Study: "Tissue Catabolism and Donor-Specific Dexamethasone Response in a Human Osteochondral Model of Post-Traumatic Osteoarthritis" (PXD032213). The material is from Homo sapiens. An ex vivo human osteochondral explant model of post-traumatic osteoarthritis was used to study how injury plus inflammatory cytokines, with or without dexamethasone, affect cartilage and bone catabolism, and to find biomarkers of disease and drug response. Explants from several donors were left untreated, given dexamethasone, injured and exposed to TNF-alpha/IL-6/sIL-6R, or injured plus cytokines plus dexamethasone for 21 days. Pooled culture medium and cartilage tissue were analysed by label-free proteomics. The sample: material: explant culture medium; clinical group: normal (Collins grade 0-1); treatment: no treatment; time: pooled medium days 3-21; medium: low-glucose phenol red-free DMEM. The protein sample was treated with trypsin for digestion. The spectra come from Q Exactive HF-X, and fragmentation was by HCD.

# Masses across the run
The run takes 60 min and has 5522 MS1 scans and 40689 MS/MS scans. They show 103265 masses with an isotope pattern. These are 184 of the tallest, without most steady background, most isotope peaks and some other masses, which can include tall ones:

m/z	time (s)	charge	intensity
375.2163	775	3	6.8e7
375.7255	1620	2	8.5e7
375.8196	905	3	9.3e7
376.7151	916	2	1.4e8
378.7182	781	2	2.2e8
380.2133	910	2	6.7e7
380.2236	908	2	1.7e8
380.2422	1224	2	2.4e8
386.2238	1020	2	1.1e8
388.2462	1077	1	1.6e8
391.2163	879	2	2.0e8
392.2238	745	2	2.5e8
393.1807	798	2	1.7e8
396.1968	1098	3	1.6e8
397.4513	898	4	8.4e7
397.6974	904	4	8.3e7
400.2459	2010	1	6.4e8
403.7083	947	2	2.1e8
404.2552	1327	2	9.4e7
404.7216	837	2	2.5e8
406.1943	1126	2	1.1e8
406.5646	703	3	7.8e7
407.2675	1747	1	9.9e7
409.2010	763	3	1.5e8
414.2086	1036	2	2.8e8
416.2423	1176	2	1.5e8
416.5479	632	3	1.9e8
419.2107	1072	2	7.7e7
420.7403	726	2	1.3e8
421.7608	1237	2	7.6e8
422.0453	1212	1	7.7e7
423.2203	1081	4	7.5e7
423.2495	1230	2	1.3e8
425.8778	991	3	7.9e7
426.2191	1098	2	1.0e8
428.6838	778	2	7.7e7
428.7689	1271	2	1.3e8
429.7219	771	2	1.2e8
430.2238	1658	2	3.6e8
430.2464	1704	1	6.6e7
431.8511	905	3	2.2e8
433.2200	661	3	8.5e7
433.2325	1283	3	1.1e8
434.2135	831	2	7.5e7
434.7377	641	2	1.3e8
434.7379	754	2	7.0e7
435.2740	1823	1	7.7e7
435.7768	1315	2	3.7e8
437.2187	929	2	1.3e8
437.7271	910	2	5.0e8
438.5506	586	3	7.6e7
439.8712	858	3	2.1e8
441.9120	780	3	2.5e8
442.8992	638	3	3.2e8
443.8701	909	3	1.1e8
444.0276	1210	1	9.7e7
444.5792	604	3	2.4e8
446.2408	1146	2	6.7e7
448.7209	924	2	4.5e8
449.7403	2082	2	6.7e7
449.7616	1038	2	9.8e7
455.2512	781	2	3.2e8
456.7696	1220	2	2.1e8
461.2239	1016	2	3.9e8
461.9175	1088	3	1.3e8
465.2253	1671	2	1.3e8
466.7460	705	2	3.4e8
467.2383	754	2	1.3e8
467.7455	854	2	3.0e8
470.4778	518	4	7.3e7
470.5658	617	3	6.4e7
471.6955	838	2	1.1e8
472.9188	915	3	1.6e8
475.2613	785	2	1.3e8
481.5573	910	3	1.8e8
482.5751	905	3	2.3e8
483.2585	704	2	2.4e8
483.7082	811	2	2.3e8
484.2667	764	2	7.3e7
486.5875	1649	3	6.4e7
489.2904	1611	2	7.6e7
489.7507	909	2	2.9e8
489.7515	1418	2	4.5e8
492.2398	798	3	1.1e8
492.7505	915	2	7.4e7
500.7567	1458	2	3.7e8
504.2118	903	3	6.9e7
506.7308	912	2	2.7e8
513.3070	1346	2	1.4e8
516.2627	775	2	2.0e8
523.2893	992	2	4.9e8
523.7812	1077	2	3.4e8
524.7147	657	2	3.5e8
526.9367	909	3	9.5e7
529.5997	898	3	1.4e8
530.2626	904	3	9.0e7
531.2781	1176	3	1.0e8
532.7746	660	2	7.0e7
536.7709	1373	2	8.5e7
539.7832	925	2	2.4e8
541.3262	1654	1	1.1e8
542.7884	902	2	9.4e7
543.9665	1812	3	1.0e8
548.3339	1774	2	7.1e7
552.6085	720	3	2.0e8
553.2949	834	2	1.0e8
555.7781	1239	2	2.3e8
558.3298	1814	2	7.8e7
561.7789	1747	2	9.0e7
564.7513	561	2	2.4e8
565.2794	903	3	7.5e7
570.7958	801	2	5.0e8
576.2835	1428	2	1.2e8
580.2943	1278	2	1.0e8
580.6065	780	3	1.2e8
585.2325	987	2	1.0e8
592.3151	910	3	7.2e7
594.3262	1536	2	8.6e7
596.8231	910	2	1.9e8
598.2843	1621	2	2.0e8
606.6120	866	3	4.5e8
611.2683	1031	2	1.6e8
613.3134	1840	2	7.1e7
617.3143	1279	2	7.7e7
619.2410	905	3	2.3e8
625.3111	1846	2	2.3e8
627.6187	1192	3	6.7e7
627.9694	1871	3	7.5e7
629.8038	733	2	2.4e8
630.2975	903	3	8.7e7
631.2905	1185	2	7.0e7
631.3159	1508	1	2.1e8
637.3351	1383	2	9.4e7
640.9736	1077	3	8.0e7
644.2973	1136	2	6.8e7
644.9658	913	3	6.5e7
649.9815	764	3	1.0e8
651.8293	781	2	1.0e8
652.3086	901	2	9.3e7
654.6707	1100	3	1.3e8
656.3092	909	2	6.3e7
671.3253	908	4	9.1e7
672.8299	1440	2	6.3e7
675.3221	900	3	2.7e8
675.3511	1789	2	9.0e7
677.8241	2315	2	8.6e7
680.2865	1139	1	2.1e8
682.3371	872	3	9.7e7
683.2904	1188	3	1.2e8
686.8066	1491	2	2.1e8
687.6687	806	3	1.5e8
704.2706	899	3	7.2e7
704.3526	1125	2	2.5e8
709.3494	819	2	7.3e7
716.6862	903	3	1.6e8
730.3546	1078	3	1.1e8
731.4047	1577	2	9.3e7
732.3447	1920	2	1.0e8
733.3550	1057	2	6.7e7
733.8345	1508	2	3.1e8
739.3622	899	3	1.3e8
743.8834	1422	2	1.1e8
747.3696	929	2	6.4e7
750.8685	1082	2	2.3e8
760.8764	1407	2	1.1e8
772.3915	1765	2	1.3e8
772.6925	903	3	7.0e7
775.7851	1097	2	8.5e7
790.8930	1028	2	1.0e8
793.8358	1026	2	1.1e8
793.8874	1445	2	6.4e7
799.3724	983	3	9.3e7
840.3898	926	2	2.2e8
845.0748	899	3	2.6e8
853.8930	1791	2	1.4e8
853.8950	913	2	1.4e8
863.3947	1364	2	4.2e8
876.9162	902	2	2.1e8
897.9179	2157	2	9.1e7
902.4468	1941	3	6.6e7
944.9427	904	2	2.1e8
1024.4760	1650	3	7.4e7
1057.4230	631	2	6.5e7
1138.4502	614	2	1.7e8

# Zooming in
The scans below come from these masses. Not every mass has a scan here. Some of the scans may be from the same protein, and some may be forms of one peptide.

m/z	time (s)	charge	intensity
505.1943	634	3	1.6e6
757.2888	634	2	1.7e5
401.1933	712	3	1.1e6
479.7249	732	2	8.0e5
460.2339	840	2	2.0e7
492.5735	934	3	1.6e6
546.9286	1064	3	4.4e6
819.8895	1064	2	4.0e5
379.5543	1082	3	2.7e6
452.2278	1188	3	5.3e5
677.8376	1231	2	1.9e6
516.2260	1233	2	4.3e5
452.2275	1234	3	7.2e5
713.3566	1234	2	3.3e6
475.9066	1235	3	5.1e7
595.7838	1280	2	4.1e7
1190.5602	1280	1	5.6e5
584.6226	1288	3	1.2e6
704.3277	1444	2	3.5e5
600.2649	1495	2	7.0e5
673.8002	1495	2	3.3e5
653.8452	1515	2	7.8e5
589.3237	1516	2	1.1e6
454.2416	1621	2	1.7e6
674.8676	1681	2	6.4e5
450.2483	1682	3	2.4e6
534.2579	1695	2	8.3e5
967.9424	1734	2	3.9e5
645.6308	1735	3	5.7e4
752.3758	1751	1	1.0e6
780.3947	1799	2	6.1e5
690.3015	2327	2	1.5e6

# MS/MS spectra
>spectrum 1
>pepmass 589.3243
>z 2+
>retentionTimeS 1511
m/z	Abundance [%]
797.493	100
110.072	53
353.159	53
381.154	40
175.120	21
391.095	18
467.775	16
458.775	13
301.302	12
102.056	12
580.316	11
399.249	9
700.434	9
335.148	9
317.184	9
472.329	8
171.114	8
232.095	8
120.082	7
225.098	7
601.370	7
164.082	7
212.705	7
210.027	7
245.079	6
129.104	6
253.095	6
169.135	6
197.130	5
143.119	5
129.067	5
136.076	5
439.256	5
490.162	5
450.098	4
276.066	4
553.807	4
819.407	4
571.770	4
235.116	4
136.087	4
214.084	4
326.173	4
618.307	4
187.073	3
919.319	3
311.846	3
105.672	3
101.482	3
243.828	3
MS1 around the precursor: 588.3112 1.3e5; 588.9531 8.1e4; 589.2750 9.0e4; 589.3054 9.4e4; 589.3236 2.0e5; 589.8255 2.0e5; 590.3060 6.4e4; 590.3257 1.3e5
Candidate peptides:
1) AGDHPVELLAR (very strong, 99%)
Source protein: SPARC (SPARC, P09486)
Interpreted peaks: 175.120 (y1 +R) | 472.329 (y4 +LLA) | 601.370 (y5 +E) | 700.434 (y6 +V) | 797.493 (y7 +P) | 399.249 (y7 2+) | 467.775 (y8 2+ +H) | 553.807 (y10 2+ +GD) | 129.067 (b2 +AG) | 381.154 (b4 +DH) | 819.407 (b8) | 458.775 (y8-H2O 2+) | 353.159 (a4) | 580.316 (parent-H2O 2+) | 169.135 (internal PV-CO) | 197.130 (internal PV) | 225.098 (internal DH-CO) | 253.095 (internal DH) | 326.173 (internal PVE) | 439.256 (internal PVEL) | 102.056 (imm. E) | 110.072 (imm. H)

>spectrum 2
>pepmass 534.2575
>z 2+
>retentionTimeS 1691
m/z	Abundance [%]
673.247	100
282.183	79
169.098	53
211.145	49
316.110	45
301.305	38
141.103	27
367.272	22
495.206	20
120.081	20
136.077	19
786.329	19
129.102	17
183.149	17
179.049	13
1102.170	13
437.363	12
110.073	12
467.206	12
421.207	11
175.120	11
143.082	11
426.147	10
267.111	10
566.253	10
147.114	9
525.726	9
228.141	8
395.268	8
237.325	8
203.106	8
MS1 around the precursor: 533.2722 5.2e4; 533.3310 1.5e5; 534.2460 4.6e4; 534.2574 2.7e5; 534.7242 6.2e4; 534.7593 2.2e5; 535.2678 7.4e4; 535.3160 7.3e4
Candidate peptides:
1) APLIPMEHC[Carbamidomethyl] (very strong, 99%)
Source protein: SPARC (SPARC, P09486)
Interpreted peaks: 179.049 (y1 +C[Carbamidomethyl]) | 316.110 (y2 +H) | 673.247 (y5 +PME) | 786.329 (y6 +I) | 169.098 (b2 +AP) | 282.183 (b3 +L) | 395.268 (b4 +I) | 141.103 (a2) | 367.272 (a4) | 183.149 (internal PL-CO) | 211.145 (internal PL) | 267.111 (internal EH) | 495.206 (internal PMEH) | 110.073 (imm. H)

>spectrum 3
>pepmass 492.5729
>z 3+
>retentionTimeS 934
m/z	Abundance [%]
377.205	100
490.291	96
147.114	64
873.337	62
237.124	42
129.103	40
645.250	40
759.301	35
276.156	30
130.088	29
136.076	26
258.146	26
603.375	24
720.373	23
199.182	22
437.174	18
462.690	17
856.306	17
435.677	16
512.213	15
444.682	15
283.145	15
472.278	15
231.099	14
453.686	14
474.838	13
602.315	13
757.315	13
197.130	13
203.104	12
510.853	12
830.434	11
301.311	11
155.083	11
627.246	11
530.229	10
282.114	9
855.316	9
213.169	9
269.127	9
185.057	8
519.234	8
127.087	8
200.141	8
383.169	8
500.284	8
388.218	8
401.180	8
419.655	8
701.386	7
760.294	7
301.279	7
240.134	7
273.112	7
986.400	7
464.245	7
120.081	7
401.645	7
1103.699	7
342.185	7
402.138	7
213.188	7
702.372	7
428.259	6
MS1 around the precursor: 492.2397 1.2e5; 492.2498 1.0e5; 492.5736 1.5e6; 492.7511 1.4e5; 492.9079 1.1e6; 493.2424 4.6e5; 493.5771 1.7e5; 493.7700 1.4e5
Candidate peptides:
1) ERDEDNNLLTEK (very strong, 99%)
Source protein: SPARC (SPARC, P09486)
Interpreted peaks: 147.114 (y1 +K) | 276.156 (y2 +E) | 377.205 (y3 +T) | 490.291 (y4 +L) | 603.375 (y5 +L) | 401.180 (b3 +ERD) | 530.229 (b4 +E) | 645.250 (b5 +D) | 759.301 (b6 +N) | 873.337 (b7 +N) | 437.174 (b7 2+) | 129.103 (y1-H2O) | 130.088 (y1-NH3) | 258.146 (y2-H2O) | 472.278 (y4-H2O) | 269.127 (b2-NH3) | 383.169 (b3-H2O) | 512.213 (b4-H2O) | 627.246 (b5-H2O) | 856.306 (b7-NH3) | 203.104 (internal TE-CO) | 231.099 (internal TE)

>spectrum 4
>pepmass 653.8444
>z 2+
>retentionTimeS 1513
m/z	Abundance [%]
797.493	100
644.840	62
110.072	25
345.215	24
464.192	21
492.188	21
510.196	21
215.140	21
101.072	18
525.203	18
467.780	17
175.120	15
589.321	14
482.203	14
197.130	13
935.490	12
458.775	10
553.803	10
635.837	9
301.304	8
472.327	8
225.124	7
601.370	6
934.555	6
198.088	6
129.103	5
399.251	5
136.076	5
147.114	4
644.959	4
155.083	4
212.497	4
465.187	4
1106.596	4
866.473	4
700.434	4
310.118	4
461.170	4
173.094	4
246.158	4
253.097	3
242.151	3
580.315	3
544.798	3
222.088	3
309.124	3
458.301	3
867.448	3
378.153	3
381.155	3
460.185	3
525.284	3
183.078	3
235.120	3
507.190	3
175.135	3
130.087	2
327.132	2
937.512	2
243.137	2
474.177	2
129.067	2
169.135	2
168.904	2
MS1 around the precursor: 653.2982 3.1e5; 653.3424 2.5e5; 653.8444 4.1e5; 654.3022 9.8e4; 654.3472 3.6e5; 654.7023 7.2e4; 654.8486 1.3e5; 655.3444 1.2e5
Compared with scan 1, the neutral mass is about 129.04 Da heavier. The two peak together, so the shorter may have broken off the longer in the ion source. The peaks in common include that scan's y1, y4, y5, y6, y7, y7 2+, y8 2+ and y10 2+. Moved by the same mass: scan 1's b4 to 510.196 (b5 here).
Candidate peptides:
1) EAGDHPVELLAR (very strong, 99%)
Source protein: SPARC (SPARC, P09486)
Interpreted peaks: 175.120 (y1 +R) | 246.158 (y2 +A) | 472.327 (y4 +LL) | 601.370 (y5 +E) | 700.434 (y6 +V) | 797.493 (y7 +P) | 399.251 (y7 2+) | 934.555 (y8 +H) | 467.780 (y8 2+) | 525.284 (y9 2+ +D) | 1106.596 (y10 +G) | 553.803 (y10 2+) | 589.321 (y11 2+ +A) | 510.196 (b5) | 458.775 (y8-H2O 2+) | 544.798 (y10-H2O 2+) | 580.315 (y11-H2O 2+) | 183.078 (b2-H2O) | 492.188 (b5-H2O) | 173.094 (a2) | 482.203 (a5) | 644.840 (parent-H2O 2+) | 101.072 (internal AG-CO) | 129.067 (internal AG) | 169.135 (internal PV-CO) | 197.130 (internal PV) | 215.140 (internal EL-CO) | 225.124 (internal EL-H2O) | 235.120 (internal HP) | 243.137 (internal EL) | 253.097 (internal DH) | 310.118 (internal GDH) | 381.155 (internal AGDH) | 110.072 (imm. H)

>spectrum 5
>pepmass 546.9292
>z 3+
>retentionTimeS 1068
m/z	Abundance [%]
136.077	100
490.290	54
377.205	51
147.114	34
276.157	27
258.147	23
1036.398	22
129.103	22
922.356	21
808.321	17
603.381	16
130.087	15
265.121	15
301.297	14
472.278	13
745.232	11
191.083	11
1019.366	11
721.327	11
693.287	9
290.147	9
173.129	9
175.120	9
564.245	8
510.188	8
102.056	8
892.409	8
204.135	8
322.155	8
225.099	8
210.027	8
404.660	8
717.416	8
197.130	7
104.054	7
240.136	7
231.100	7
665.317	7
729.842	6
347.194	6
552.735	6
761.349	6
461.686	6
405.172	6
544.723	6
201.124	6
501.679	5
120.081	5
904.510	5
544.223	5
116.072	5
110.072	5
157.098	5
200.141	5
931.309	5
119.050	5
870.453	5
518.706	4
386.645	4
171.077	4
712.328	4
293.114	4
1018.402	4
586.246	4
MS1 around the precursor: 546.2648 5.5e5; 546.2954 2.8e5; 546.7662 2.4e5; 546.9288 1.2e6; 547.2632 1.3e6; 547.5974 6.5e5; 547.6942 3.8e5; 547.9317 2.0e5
Relative to scan 3, this peptide measures about 163.07 Da heavier. The peaks in common include that scan's y1, y2, y3, y4 and y5. Moved by the same mass: scan 3's b3 to 564.245 (b4 here), b4 to 693.287 (b5 here), b5 to 808.321 (b6 here), b6 to 922.356 (b7 here), b7 to 1036.398 (b8 here).
Candidate peptides:
1) YERDEDNNLLTEK (very strong, 99%)
Source protein: SPARC (SPARC, P09486)
Interpreted peaks: 147.114 (y1 +K) | 276.157 (y2 +E) | 377.205 (y3 +T) | 490.290 (y4 +L) | 603.381 (y5 +L) | 717.416 (y6 +N) | 293.114 (b2 +YE) | 564.245 (b4 +RD) | 693.287 (b5 +E) | 808.321 (b6 +D) | 404.660 (b6 2+) | 922.356 (b7 +N) | 461.686 (b7 2+) | 1036.398 (b8 +N) | 518.706 (b8 2+) | 129.103 (y1-H2O) | 130.087 (y1-NH3) | 258.147 (y2-H2O) | 472.278 (y4-H2O) | 665.317 (y11-NH3 2+) | 729.842 (y12-NH3 2+) | 1018.402 (b8-H2O) | 1019.366 (b8-NH3) | 510.188 (b8-NH3 2+) | 265.121 (a2) | 231.100 (internal TE) | 102.056 (imm. E) | 136.077 (imm. Y)

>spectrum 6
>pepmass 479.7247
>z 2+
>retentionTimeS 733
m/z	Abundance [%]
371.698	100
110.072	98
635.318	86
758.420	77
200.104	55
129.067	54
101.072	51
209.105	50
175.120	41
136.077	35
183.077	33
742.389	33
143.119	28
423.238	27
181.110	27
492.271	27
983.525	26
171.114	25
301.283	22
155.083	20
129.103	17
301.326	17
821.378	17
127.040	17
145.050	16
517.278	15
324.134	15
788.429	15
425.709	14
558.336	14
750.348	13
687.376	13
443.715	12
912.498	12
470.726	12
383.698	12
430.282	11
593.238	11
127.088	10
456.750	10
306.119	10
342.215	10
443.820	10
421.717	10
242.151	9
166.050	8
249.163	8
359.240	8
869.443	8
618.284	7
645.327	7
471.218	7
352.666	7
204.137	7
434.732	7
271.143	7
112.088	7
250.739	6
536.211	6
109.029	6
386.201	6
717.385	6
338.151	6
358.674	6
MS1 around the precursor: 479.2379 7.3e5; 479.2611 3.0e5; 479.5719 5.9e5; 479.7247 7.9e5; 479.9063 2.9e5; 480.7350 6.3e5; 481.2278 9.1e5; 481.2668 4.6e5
Candidate peptides:
1) HADPDFTR (very strong, 99%)
Source protein: Inter-alpha-trypsin inhibitor heavy chain H2 (ITIH2, P19823)
Interpreted peaks: 175.120 (y1 +R) | 423.238 (y3 +FT) | 635.318 (y5 +PD) | 750.348 (y6 +D) | 821.378 (y7 +A) | 209.105 (b2 +HA) | 324.134 (b3 +D) | 536.211 (b5 +PD) | 306.119 (b3-H2O) | 181.110 (a2) | 470.726 (parent-H2O 2+) | 110.072 (imm. H) | 112.088 (imm. R-NH3)

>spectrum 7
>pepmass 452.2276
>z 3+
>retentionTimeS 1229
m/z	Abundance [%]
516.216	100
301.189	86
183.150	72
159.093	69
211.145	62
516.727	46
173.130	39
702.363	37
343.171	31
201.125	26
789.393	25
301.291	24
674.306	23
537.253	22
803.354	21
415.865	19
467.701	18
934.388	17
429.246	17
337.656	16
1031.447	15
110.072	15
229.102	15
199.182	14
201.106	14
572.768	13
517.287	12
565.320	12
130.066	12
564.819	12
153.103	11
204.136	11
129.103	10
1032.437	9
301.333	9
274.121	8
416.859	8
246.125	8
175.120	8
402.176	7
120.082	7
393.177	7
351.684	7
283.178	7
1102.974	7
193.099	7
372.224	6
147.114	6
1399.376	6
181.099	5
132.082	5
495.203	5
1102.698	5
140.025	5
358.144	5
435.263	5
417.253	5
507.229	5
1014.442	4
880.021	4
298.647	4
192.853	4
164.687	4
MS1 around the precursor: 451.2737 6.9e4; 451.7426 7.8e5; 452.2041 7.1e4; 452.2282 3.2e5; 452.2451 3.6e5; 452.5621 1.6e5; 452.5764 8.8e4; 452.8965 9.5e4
Candidate peptides:
1) PLIPMEHC[Carbamidomethyl]TTR (very strong, 99%)
Source protein: SPARC (SPARC, P09486)
Interpreted peaks: 175.120 (y1 +R) | 537.253 (y4 +C[Carbamidomethyl]TT) | 674.306 (y5 +H) | 337.656 (y5 2+) | 803.354 (y6 +E) | 402.176 (y6 2+) | 934.388 (y7 +M) | 467.701 (y7 2+) | 1031.447 (y8 +P) | 516.216 (y8 2+) | 572.768 (y9 2+ +I) | 211.145 (b2 +PL) | 393.177 (y6-H2O 2+) | 183.150 (a2) | 358.144 (internal PME) | 495.203 (internal PMEH) | 110.072 (imm. H)

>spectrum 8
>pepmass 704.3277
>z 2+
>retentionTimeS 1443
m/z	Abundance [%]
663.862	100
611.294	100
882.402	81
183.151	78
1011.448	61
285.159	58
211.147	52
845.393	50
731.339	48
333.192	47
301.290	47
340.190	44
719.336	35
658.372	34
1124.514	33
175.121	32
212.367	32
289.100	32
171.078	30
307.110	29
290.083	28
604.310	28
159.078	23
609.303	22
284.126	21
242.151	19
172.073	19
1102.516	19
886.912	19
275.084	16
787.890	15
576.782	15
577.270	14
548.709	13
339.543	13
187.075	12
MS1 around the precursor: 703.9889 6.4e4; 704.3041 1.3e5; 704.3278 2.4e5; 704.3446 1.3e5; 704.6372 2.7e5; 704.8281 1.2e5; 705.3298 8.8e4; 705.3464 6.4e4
Candidate peptides:
1) DAPLEYDDSVQR (very strong, 99%)
Source protein: Angiopoietin-2 (ANGPT2, O15123)
Interpreted peaks: 175.121 (y1 +R) | 604.310 (y5) | 719.336 (y6 +D) | 882.402 (y7 +Y) | 1011.448 (y8 +E) | 611.294 (y10 2+ +PL) | 187.075 (b2 +DA) | 284.126 (b3 +P) | 159.078 (a2) | 340.190 (internal PLE)

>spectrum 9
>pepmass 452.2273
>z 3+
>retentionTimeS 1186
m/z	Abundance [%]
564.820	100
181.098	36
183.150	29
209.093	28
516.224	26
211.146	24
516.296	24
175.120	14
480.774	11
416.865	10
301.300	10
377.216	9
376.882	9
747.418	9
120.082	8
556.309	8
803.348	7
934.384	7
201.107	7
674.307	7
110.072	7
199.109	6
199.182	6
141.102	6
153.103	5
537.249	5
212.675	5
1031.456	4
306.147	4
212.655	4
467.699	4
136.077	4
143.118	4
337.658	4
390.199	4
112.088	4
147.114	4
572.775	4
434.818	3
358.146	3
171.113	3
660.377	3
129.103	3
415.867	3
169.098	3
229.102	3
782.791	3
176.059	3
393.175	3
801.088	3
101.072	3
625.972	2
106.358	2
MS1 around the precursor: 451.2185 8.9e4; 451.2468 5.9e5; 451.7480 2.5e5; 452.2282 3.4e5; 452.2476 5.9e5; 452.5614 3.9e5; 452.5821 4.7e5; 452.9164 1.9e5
The same precursor as scan 7. The peaks in common include that scan's y5, y5 2+, y6, y7, y7 2+, y8, y8 2+ and y9 2+.
Candidate peptides:
1) PLIPMEHC[Carbamidomethyl]TTR (very strong, 99%)
Source protein: SPARC (SPARC, P09486)
Interpreted peaks: 175.120 (y1 +R) | 377.216 (y3 +TT) | 537.249 (y4 +C[Carbamidomethyl]) | 674.307 (y5 +H) | 337.658 (y5 2+) | 803.348 (y6 +E) | 934.384 (y7 +M) | 467.699 (y7 2+) | 1031.456 (y8 +P) | 516.224 (y8 2+) | 572.775 (y9 2+ +I) | 211.146 (b2 +PL) | 393.175 (y6-H2O 2+) | 183.150 (a2) | 358.146 (internal PME) | 110.072 (imm. H) | 112.088 (imm. R-NH3)

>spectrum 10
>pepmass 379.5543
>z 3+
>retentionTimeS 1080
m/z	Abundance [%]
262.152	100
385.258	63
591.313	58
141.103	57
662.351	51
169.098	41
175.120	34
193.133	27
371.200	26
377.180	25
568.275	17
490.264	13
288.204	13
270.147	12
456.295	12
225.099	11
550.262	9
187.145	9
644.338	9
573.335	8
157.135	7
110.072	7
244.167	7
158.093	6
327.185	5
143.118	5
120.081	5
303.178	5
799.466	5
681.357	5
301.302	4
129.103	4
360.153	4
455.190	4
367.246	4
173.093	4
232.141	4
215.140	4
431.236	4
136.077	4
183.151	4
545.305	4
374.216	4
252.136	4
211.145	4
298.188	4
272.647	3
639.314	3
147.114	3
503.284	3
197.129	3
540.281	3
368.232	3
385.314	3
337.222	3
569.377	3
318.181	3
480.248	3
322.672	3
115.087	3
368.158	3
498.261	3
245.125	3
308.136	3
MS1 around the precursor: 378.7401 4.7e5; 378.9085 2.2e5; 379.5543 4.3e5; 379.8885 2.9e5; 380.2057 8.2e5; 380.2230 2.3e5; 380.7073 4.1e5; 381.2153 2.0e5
Candidate peptides:
1) LSHTELAPLR (very strong, 99%)
Source protein: SPARC (SPARC, P09486)
Interpreted peaks: 175.120 (y1 +R) | 288.204 (y2 +L) | 385.258 (y3 +P) | 193.133 (y3 2+) | 456.295 (y4 +A) | 569.377 (y5 +L) | 799.466 (y7 +TE) | 568.275 (b5) | 681.357 (b6 +L) | 158.093 (y1-NH3) | 367.246 (y3-H2O) | 368.232 (y3-NH3) | 503.284 (y9-H2O 2+) | 550.262 (b5-H2O) | 540.281 (a5) | 368.158 (internal HTE) | 455.190 (internal SHTE) | 110.072 (imm. H)

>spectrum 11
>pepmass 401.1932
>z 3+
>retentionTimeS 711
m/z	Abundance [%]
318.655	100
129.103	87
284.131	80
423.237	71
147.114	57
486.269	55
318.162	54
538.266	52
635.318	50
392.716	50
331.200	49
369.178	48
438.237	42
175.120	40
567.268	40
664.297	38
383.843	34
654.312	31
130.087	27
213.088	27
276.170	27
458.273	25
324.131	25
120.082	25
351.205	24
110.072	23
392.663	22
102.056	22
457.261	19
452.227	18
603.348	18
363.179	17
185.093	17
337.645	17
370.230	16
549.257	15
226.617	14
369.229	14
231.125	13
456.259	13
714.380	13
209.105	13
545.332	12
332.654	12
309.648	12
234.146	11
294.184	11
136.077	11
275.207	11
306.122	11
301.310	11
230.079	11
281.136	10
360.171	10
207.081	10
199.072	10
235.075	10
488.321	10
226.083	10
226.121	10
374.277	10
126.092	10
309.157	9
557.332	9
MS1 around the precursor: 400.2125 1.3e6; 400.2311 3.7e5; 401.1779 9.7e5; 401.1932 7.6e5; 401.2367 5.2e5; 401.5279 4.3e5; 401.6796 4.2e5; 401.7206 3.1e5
Against scan 6, this peptide measures about 243.12 Da heavier. The peaks in common include that scan's y1, y3 and y5. Moved by the same mass: that scan's b2 to 452.227 (b4 here).
Candidate peptides:
1) DKHADPDFTR (very strong, 99%)
Source protein: Inter-alpha-trypsin inhibitor heavy chain H2 (ITIH2, P19823)
Interpreted peaks: 175.120 (y1 +R) | 276.170 (y2 +T) | 423.237 (y3 +F) | 538.266 (y4 +D) | 635.318 (y5 +P) | 318.162 (y5 2+) | 452.227 (b4) | 226.617 (b4 2+) | 284.131 (b5 2+ +D) | 332.654 (b6 2+ +P) | 309.157 (y5-H2O 2+) | 309.648 (y5-NH3 2+) | 226.121 (b2-H2O) | 363.179 (b3-H2O) | 324.131 (internal HAD) | 110.072 (imm. H) | 120.082 (imm. F)

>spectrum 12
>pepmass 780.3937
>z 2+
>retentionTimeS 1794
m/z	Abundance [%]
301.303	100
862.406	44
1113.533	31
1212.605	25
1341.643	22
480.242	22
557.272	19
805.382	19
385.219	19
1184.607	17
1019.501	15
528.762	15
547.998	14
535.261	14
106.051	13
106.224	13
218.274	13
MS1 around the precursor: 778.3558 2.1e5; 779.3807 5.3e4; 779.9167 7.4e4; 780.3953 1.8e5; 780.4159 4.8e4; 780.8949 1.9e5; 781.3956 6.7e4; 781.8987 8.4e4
Candidate peptides:
1) RLDYQEGPPGVEIS (very strong, 99%)
Source protein: Inter-alpha-trypsin inhibitor heavy chain H4 (ITIH4, Q14624)
Interpreted peaks: 106.051 (y1 +S) | 385.219 (b3 +RLD) | 805.382 (b6 +YQE) | 862.406 (b7 +G) | 528.762 (b9 2+ +PP) | 1113.533 (b10 +G) | 557.272 (b10 2+) | 1212.605 (b11 +V) | 1341.643 (b12 +E) | 1184.607 (a11)

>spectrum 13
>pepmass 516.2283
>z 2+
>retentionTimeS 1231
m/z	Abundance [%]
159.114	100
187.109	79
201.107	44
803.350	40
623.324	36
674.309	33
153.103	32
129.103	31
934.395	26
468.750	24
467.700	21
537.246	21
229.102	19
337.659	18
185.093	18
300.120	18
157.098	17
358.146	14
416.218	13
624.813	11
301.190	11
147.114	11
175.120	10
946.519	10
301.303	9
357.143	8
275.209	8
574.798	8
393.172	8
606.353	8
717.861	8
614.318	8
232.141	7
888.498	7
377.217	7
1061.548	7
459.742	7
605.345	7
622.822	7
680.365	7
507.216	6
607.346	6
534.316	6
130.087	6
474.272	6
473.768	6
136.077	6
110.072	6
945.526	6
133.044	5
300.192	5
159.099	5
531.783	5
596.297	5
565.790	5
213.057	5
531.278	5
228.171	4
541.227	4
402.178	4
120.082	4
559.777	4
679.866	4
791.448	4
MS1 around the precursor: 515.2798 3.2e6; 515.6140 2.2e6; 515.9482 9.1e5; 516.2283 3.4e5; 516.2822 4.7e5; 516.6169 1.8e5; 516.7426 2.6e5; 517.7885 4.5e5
Against scan 9, the neutral mass is about 323.22 Da lighter. Shared peaks include that scan's y1, y3, y4, y5, y5 2+, y6, y7 and y7 2+.
Candidate peptides:
1) PMEHC[Carbamidomethyl]TTR (very strong, 99%)
Source protein: SPARC (SPARC, P09486)
Interpreted peaks: 175.120 (y1 +R) | 377.217 (y3 +TT) | 537.246 (y4 +C[Carbamidomethyl]) | 674.309 (y5 +H) | 337.659 (y5 2+) | 803.350 (y6 +E) | 402.178 (y6 2+) | 934.395 (y7 +M) | 467.700 (y7 2+) | 229.102 (b2 +PM) | 358.146 (b3 +E) | 393.172 (y6-H2O 2+) | 201.107 (a2) | 507.216 (parent-H2O 2+) | 110.072 (imm. H) | 133.044 (imm. C(cam))

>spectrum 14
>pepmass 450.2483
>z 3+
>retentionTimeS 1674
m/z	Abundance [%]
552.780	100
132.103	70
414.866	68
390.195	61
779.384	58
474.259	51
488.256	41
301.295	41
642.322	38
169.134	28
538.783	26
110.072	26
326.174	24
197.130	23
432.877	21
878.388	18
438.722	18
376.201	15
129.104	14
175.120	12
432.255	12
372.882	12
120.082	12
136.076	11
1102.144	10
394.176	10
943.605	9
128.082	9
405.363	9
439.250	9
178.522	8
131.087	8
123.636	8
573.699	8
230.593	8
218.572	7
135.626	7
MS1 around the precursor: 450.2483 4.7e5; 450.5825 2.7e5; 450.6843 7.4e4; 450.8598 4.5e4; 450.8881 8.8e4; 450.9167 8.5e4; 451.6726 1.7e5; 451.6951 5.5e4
Candidate peptides:
1) RLEAGDHPVELL (very strong, 99%)
Source protein: SPARC (SPARC, P09486)
Interpreted peaks: 132.103 (y1 +L) | 642.322 (b6) | 779.384 (b7 +H) | 390.195 (b7 2+) | 438.722 (b8 2+ +P) | 488.256 (b9 2+ +V) | 552.780 (b10 2+ +E) | 169.134 (internal PV-CO) | 197.130 (internal PV) | 326.174 (internal PVE) | 110.072 (imm. H)

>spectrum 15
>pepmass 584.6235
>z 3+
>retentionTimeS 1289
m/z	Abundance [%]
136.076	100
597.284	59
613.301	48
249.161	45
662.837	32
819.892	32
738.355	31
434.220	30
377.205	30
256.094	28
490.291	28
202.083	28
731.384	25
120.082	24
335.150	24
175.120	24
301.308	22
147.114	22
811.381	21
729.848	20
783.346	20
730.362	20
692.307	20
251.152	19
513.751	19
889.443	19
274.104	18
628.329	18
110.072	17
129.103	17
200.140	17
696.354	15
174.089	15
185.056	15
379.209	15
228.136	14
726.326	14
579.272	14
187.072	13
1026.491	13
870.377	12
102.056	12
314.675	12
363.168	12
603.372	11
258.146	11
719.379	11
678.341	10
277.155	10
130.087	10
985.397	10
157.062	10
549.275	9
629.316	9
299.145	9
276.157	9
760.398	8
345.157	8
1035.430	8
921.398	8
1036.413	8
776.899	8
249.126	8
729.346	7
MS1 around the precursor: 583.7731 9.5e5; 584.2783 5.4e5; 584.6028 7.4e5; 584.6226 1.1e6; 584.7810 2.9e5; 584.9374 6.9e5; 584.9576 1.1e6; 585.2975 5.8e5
Compared with scan 5, the neutral mass is about 113.08 Da heavier. Recurring here: that scan's y1, y2, y3, y4 and y5. Shifted by that mass: scan 5's b6 to 921.398 (b7 here).
Candidate peptides:
1) LYERDEDNNLLTEK (very strong, 99%)
Source protein: SPARC (SPARC, P09486)
Interpreted peaks: 147.114 (y1 +K) | 276.157 (y2 +E) | 377.205 (y3 +T) | 490.291 (y4 +L) | 603.372 (y5 +L) | 738.355 (y12 2+) | 819.892 (y13 2+ +Y) | 277.155 (b2 +LY) | 921.398 (b7) | 129.103 (y1-H2O) | 130.087 (y1-NH3) | 258.146 (y2-H2O) | 729.346 (y12-H2O 2+) | 811.381 (y13-NH3 2+) | 729.848 (b12-H2O 2+) | 249.161 (a2) | 102.056 (imm. E) | 136.076 (imm. Y)

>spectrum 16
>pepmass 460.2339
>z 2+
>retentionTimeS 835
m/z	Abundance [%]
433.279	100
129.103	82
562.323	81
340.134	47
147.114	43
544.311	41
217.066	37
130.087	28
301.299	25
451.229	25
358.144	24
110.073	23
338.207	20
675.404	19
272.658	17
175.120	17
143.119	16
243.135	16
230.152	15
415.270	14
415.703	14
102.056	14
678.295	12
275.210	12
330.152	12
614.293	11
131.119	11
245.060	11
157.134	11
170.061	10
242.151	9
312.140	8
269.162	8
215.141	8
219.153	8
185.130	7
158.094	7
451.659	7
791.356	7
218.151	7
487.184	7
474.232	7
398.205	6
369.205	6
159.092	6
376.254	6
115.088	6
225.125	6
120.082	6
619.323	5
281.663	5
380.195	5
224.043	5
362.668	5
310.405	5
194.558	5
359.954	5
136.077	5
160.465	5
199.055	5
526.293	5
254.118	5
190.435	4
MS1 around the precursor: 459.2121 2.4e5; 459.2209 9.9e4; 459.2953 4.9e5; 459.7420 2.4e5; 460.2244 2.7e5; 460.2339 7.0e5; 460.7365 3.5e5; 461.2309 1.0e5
Candidate peptides:
1) C[Pyro-carbamidomethyl]TLEGTKK (moderate, 75%)
Source protein: SPARC (SPARC, P09486), if the peptide is right
Interpreted peaks: 147.114 (y1 +K) | 275.210 (y2 +K) | 376.254 (y3 +T) | 433.279 (y4 +G) | 562.323 (y5 +E) | 281.663 (y5 2+) | 675.404 (y6 +L) | 338.207 (y6 2+) | 245.060 (b2 +C[Pyro-carbamidomethyl]T) | 358.144 (b3 +L) | 487.184 (b4 +E) | 129.103 (y1-H2O) | 130.087 (y1-NH3) | 415.270 (y4-H2O) | 544.311 (y5-H2O) | 272.658 (y5-H2O 2+) | 340.134 (b3-H2O) | 217.066 (a2) | 330.152 (a3) | 451.229 (parent-H2O 2+) | 215.141 (internal TL) | 225.125 (internal LE-H2O) | 230.152 (internal TK) | 243.135 (internal LE) | 102.056 (imm. E)

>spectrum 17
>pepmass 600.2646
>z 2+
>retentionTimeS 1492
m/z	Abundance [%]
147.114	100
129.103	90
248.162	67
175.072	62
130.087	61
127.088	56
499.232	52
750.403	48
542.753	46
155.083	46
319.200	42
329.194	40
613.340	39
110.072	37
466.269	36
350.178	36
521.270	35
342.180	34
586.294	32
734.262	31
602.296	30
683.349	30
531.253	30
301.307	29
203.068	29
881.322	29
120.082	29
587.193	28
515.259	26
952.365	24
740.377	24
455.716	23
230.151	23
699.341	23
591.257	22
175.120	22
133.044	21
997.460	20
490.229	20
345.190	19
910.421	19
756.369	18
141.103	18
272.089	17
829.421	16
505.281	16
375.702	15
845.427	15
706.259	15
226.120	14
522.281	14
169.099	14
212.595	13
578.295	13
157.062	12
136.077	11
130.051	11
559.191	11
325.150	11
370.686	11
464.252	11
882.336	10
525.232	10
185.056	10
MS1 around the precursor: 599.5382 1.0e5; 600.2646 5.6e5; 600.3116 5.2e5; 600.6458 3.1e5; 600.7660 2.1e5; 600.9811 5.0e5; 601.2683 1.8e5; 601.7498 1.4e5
Candidate peptides:
1) DSSC[Carbamidomethyl]HFFATK (very strong, 99%)
Source protein: SPARC (SPARC, P09486)
Interpreted peaks: 147.114 (y1 +K) | 248.162 (y2 +T) | 319.200 (y3 +A) | 466.269 (y4 +F) | 613.340 (y5 +F) | 750.403 (y6 +H) | 375.702 (y6 2+) | 910.421 (y7 +C[Carbamidomethyl]) | 455.716 (y7 2+) | 997.460 (y8 +S) | 499.232 (y8 2+) | 542.753 (y9 2+ +S) | 203.068 (b2 +DS) | 587.193 (b5 +SC[Carbamidomethyl]H) | 734.262 (b6 +F) | 881.322 (b7 +F) | 952.365 (b8 +A) | 129.103 (y1-H2O) | 130.087 (y1-NH3) | 230.151 (y2-H2O) | 490.229 (y8-H2O 2+) | 185.056 (b2-H2O) | 272.089 (b3-H2O) | 175.072 (a2) | 591.257 (parent-H2O 2+) | 110.072 (imm. H) | 120.082 (imm. F) | 133.044 (imm. C(cam))

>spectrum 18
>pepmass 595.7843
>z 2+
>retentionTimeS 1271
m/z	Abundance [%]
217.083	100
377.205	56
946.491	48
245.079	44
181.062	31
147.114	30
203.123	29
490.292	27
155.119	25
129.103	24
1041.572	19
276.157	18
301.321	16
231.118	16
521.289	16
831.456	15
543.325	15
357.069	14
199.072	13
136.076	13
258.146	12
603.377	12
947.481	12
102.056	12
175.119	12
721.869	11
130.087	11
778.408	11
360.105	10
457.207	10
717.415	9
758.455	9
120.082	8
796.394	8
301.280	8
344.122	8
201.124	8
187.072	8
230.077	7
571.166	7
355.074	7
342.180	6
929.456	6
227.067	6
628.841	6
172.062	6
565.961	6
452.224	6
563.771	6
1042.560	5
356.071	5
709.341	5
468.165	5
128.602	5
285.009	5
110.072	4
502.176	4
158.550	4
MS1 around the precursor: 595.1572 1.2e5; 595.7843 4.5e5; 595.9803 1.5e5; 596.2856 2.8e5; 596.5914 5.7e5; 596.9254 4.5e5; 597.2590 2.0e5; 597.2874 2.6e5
Compared with scan 3, this peptide measures about 285.14 Da lighter. Recurring here: scan 3's y1, y2, y3, y4 and y5. Shifted by that mass: that scan's b4 to 245.079 (b2 here), b5 to 360.105 (b3 here).
Candidate peptides:
1) DEDNNLLTEK (very strong, 99%)
Source protein: SPARC (SPARC, P09486)
Interpreted peaks: 147.114 (y1 +K) | 276.157 (y2 +E) | 377.205 (y3 +T) | 490.292 (y4 +L) | 603.377 (y5 +L) | 717.415 (y6 +N) | 831.456 (y7 +N) | 946.491 (y8 +D) | 245.079 (b2 +DE) | 360.105 (b3 +D) | 129.103 (y1-H2O) | 130.087 (y1-NH3) | 258.146 (y2-H2O) | 929.456 (y8-NH3) | 227.067 (b2-H2O) | 571.166 (b5-NH3) | 217.083 (a2) | 230.077 (internal DN) | 342.180 (internal NNL) | 344.122 (internal DNN) | 457.207 (internal DNNL) | 102.056 (imm. E)

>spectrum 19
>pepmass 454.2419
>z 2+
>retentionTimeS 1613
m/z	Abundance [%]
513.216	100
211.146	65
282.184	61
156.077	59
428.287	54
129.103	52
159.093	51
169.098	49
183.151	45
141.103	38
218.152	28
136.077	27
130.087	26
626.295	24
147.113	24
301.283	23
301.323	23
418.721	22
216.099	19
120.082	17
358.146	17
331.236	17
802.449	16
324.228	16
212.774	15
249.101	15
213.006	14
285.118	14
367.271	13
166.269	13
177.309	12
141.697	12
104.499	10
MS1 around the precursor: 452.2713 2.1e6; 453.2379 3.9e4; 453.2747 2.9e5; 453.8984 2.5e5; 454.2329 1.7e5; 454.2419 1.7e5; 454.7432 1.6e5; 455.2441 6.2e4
Compared with scan 2, the neutral mass is about 160.03 Da lighter. The peaks in common include scan 2's b2 and b3. Shifted by that mass: that scan's y2 to 156.077 (y1 here), y5 to 513.216 (y4 here), y6 to 626.295 (y5 here).
Candidate peptides:
1) APLIPMEH (very strong, 99%)
Source protein: SPARC (SPARC, P09486)
Interpreted peaks: 156.077 (y1 +H) | 285.118 (y2 +E) | 513.216 (y4 +PM) | 626.295 (y5 +I) | 418.721 (y7 2+ +PL) | 169.098 (b2 +AP) | 282.184 (b3 +L) | 141.103 (a2) | 324.228 (internal PLI) | 358.146 (internal PME)

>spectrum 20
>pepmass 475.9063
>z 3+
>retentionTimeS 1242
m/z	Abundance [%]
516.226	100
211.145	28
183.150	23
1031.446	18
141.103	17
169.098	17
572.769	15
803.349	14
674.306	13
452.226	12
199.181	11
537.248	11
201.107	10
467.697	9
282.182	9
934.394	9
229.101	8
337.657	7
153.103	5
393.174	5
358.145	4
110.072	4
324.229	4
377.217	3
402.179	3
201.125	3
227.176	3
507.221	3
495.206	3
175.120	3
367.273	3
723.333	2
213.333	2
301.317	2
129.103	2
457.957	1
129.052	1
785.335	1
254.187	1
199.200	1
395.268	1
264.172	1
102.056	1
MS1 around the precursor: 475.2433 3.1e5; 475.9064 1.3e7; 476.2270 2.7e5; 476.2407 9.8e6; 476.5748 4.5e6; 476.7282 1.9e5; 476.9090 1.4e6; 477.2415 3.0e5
Relative to scan 7, this peptide measures about 71.04 Da heavier. The two peak together, so the shorter may have broken off the longer in the ion source. Recurring here: scan 7's y5 2+, y6, y6 2+, y7, y7 2+, y8, y8 2+ and y9 2+. Moved by the same mass: that scan's b2 to 282.182 (b3 here).
Candidate peptides:
1) APLIPMEHC[Carbamidomethyl]TTR (very strong, 99%)
Source protein: SPARC (SPARC, P09486)
Interpreted peaks: 175.120 (y1 +R) | 377.217 (y3 +TT) | 537.248 (y4 +C[Carbamidomethyl]) | 674.306 (y5 +H) | 337.657 (y5 2+) | 803.349 (y6 +E) | 402.179 (y6 2+) | 934.394 (y7 +M) | 467.697 (y7 2+) | 1031.446 (y8 +P) | 516.226 (y8 2+) | 572.769 (y9 2+ +I) | 452.226 (y11 3+ +PL) | 169.098 (b2 +AP) | 282.182 (b3 +L) | 395.268 (b4 +I) | 785.335 (y6-H2O) | 393.174 (y6-H2O 2+) | 507.221 (y8-H2O 2+) | 264.172 (b3-H2O) | 141.103 (a2) | 254.187 (a3) | 367.273 (a4) | 183.150 (internal PL-CO) | 199.181 (internal LI-CO) | 201.107 (internal PM-CO) | 211.145 (internal PL) | 227.176 (internal LI) | 229.101 (internal PM) | 324.229 (internal PLI) | 358.145 (internal PME) | 495.206 (internal PMEH) | 102.056 (imm. E) | 110.072 (imm. H)

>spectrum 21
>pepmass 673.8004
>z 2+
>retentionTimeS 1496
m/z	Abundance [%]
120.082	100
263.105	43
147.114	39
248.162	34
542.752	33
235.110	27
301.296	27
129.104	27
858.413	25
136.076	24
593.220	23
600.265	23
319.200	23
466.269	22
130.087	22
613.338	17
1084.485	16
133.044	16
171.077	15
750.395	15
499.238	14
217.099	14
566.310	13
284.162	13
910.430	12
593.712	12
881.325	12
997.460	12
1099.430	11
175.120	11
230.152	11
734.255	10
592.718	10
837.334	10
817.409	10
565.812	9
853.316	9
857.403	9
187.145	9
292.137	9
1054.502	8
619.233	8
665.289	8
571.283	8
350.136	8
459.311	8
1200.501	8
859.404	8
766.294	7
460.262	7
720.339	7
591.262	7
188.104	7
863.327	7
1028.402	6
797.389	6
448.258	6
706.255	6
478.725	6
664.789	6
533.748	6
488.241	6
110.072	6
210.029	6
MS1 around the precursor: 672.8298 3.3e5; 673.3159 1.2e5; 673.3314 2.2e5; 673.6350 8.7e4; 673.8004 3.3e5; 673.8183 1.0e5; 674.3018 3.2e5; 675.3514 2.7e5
Relative to scan 17, the neutral mass is about 147.07 Da heavier. The two peak together, so the shorter may have broken off the longer in the ion source. The peaks in common include scan 17's y3, y4, y5, y6, y7, y8, y8 2+ and y9 2+. Shifted by that mass: scan 17's b2 to 350.136 (b3 here), b5 to 734.255 (b6 here), b6 to 881.325 (b7 here), b7 to 1028.402 (b8 here), b8 to 1099.430 (b9 here).
Candidate peptides:
1) FDSSC[Carbamidomethyl]HFFATK (very strong, 99%)
Source protein: SPARC (SPARC, P09486)
Interpreted peaks: 147.114 (y1 +K) | 248.162 (y2 +T) | 319.200 (y3 +A) | 466.269 (y4 +F) | 613.338 (y5 +F) | 750.395 (y6 +H) | 910.430 (y7 +C[Carbamidomethyl]) | 997.460 (y8 +S) | 499.238 (y8 2+) | 1084.485 (y9 +S) | 542.752 (y9 2+) | 600.265 (y10 2+ +D) | 263.105 (b2 +FD) | 350.136 (b3 +S) | 734.255 (b6 +SC[Carbamidomethyl]H) | 881.325 (b7 +F) | 1028.402 (b8 +F) | 1099.430 (b9 +A) | 1200.501 (b10 +T) | 129.104 (y1-H2O) | 130.087 (y1-NH3) | 230.152 (y2-H2O) | 448.258 (y4-H2O) | 533.748 (y9-H2O 2+) | 591.262 (y10-H2O 2+) | 863.327 (b7-H2O) | 235.110 (a2) | 664.789 (parent-H2O 2+) | 665.289 (parent-NH3 2+) | 110.072 (imm. H) | 120.082 (imm. F) | 133.044 (imm. C(cam))

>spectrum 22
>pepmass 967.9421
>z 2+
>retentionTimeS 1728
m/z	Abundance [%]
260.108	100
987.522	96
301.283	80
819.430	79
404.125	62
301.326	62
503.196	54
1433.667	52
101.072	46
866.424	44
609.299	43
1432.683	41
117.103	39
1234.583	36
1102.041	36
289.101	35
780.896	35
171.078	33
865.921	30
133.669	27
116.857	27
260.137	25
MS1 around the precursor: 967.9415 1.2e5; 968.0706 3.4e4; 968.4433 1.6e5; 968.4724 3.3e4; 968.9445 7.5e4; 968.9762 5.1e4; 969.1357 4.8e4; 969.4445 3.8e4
Candidate peptides:
1) VC[Carbamidomethyl]QDPTSC[Carbamidomethyl]PAPIGEFEK (strong, 90%)
Source protein: SPARC (SPARC, P09486)
Interpreted peaks: 609.299 (y5) | 819.430 (y7 +PI) | 987.522 (y9 +PA) | 1234.583 (y11 +SC[Carbamidomethyl]) | 1432.683 (y13 +PT) | 260.108 (b2 +VC[Carbamidomethyl]) | 503.196 (b4 +QD) | 289.101 (internal C[Carbamidomethyl]Q) | 404.125 (internal C[Carbamidomethyl]QD) | 101.072 (imm. Q)

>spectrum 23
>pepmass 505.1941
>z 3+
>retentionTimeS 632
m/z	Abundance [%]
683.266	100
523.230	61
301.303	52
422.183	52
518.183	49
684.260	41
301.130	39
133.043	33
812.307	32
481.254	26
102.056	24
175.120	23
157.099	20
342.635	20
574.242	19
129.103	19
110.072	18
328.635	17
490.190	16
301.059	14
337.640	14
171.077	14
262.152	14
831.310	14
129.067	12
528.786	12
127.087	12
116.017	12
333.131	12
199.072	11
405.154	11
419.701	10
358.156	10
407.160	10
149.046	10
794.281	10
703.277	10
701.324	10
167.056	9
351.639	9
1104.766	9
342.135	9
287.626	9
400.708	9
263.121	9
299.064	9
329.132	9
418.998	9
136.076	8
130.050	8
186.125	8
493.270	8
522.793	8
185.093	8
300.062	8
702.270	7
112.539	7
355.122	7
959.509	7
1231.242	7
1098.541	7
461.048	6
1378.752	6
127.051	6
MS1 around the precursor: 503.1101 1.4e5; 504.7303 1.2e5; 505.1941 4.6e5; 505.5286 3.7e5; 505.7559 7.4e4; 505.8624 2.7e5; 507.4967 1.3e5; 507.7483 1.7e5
Candidate peptides:
1) YHGC[Carbamidomethyl]PSEC[Carbamidomethyl]TC[Carbamidomethyl]SR (very strong, 99%)
Source protein: Leucine-rich repeat-containing protein 15 (LRRC15, Q8TF66)
Interpreted peaks: 175.120 (y1 +R) | 262.152 (y2 +S) | 422.183 (y3 +C[Carbamidomethyl]) | 523.230 (y4 +T) | 683.266 (y5 +C[Carbamidomethyl]) | 342.135 (y5 2+) | 812.307 (y6 +E) | 301.130 (b2 +YH) | 358.156 (b3 +G) | 518.183 (b4 +C[Carbamidomethyl]) | 702.270 (b6 +PS) | 351.639 (b6 2+) | 831.310 (b7 +E) | 405.154 (y3-NH3) | 333.131 (y5-H2O 2+) | 490.190 (y8-NH3 2+) | 684.260 (b6-H2O) | 342.635 (b6-H2O 2+) | 157.099 (internal PS-CO) | 185.093 (internal PS) | 355.122 (internal HGC[Carbamidomethyl]) | 102.056 (imm. E) | 110.072 (imm. H) | 133.043 (imm. C(cam)) | 136.076 (imm. Y)

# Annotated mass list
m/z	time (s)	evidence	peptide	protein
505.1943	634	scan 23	YHGC[Carbamidomethyl]PSEC[Carbamidomethyl]TC[Carbamidomethyl]SR	LRRC15
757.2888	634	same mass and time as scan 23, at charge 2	YHGC[Carbamidomethyl]PSEC[Carbamidomethyl]TC[Carbamidomethyl]SR	LRRC15
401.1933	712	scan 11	DKHADPDFTR	ITIH2
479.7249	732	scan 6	HADPDFTR	ITIH2
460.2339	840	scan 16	C[Pyro-carbamidomethyl]TLEGTKK (uncertain)	SPARC, if the peptide is right
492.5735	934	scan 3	ERDEDNNLLTEK	SPARC
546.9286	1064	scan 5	YERDEDNNLLTEK	SPARC
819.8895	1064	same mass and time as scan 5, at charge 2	YERDEDNNLLTEK	SPARC
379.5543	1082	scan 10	LSHTELAPLR	SPARC
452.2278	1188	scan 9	PLIPMEHC[Carbamidomethyl]TTR	SPARC
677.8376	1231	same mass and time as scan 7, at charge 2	PLIPMEHC[Carbamidomethyl]TTR	SPARC
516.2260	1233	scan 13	PMEHC[Carbamidomethyl]TTR	SPARC
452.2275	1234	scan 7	PLIPMEHC[Carbamidomethyl]TTR	SPARC
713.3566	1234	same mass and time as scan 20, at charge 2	APLIPMEHC[Carbamidomethyl]TTR	SPARC
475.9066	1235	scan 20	APLIPMEHC[Carbamidomethyl]TTR	SPARC
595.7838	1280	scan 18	DEDNNLLTEK	SPARC
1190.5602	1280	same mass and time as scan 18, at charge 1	DEDNNLLTEK	SPARC
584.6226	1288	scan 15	LYERDEDNNLLTEK	SPARC
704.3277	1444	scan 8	DAPLEYDDSVQR	ANGPT2
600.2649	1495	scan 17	DSSC[Carbamidomethyl]HFFATK	SPARC
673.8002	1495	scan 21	FDSSC[Carbamidomethyl]HFFATK	SPARC
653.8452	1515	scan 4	EAGDHPVELLAR	SPARC
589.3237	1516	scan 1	AGDHPVELLAR	SPARC
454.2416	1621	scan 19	APLIPMEH	SPARC
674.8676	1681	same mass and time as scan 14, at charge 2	RLEAGDHPVELL	SPARC
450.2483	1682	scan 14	RLEAGDHPVELL	SPARC
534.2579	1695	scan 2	APLIPMEHC[Carbamidomethyl]	SPARC
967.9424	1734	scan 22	VC[Carbamidomethyl]QDPTSC[Carbamidomethyl]PAPIGEFEK	SPARC
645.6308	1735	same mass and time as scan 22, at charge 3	VC[Carbamidomethyl]QDPTSC[Carbamidomethyl]PAPIGEFEK	SPARC
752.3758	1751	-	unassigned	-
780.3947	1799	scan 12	RLDYQEGPPGVEIS	ITIH4
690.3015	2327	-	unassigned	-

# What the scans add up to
- Scans 1, 2, 3, 4, 5, 7, 9, 10, 13, 14, 15, 17, 18, 19, 20, 21 and 22: 16 peptides of SPARC (SPARC, P09486). These scans cover residues 94-110, 119-129, 178-191, 205-218 and 247-268 of its 303 residues. Scan 16 may belong here too.
- Scans 6 and 11: 2 peptides of Inter-alpha-trypsin inhibitor heavy chain H2 (ITIH2, P19823). These scans cover residues 572-581 of its 946 residues.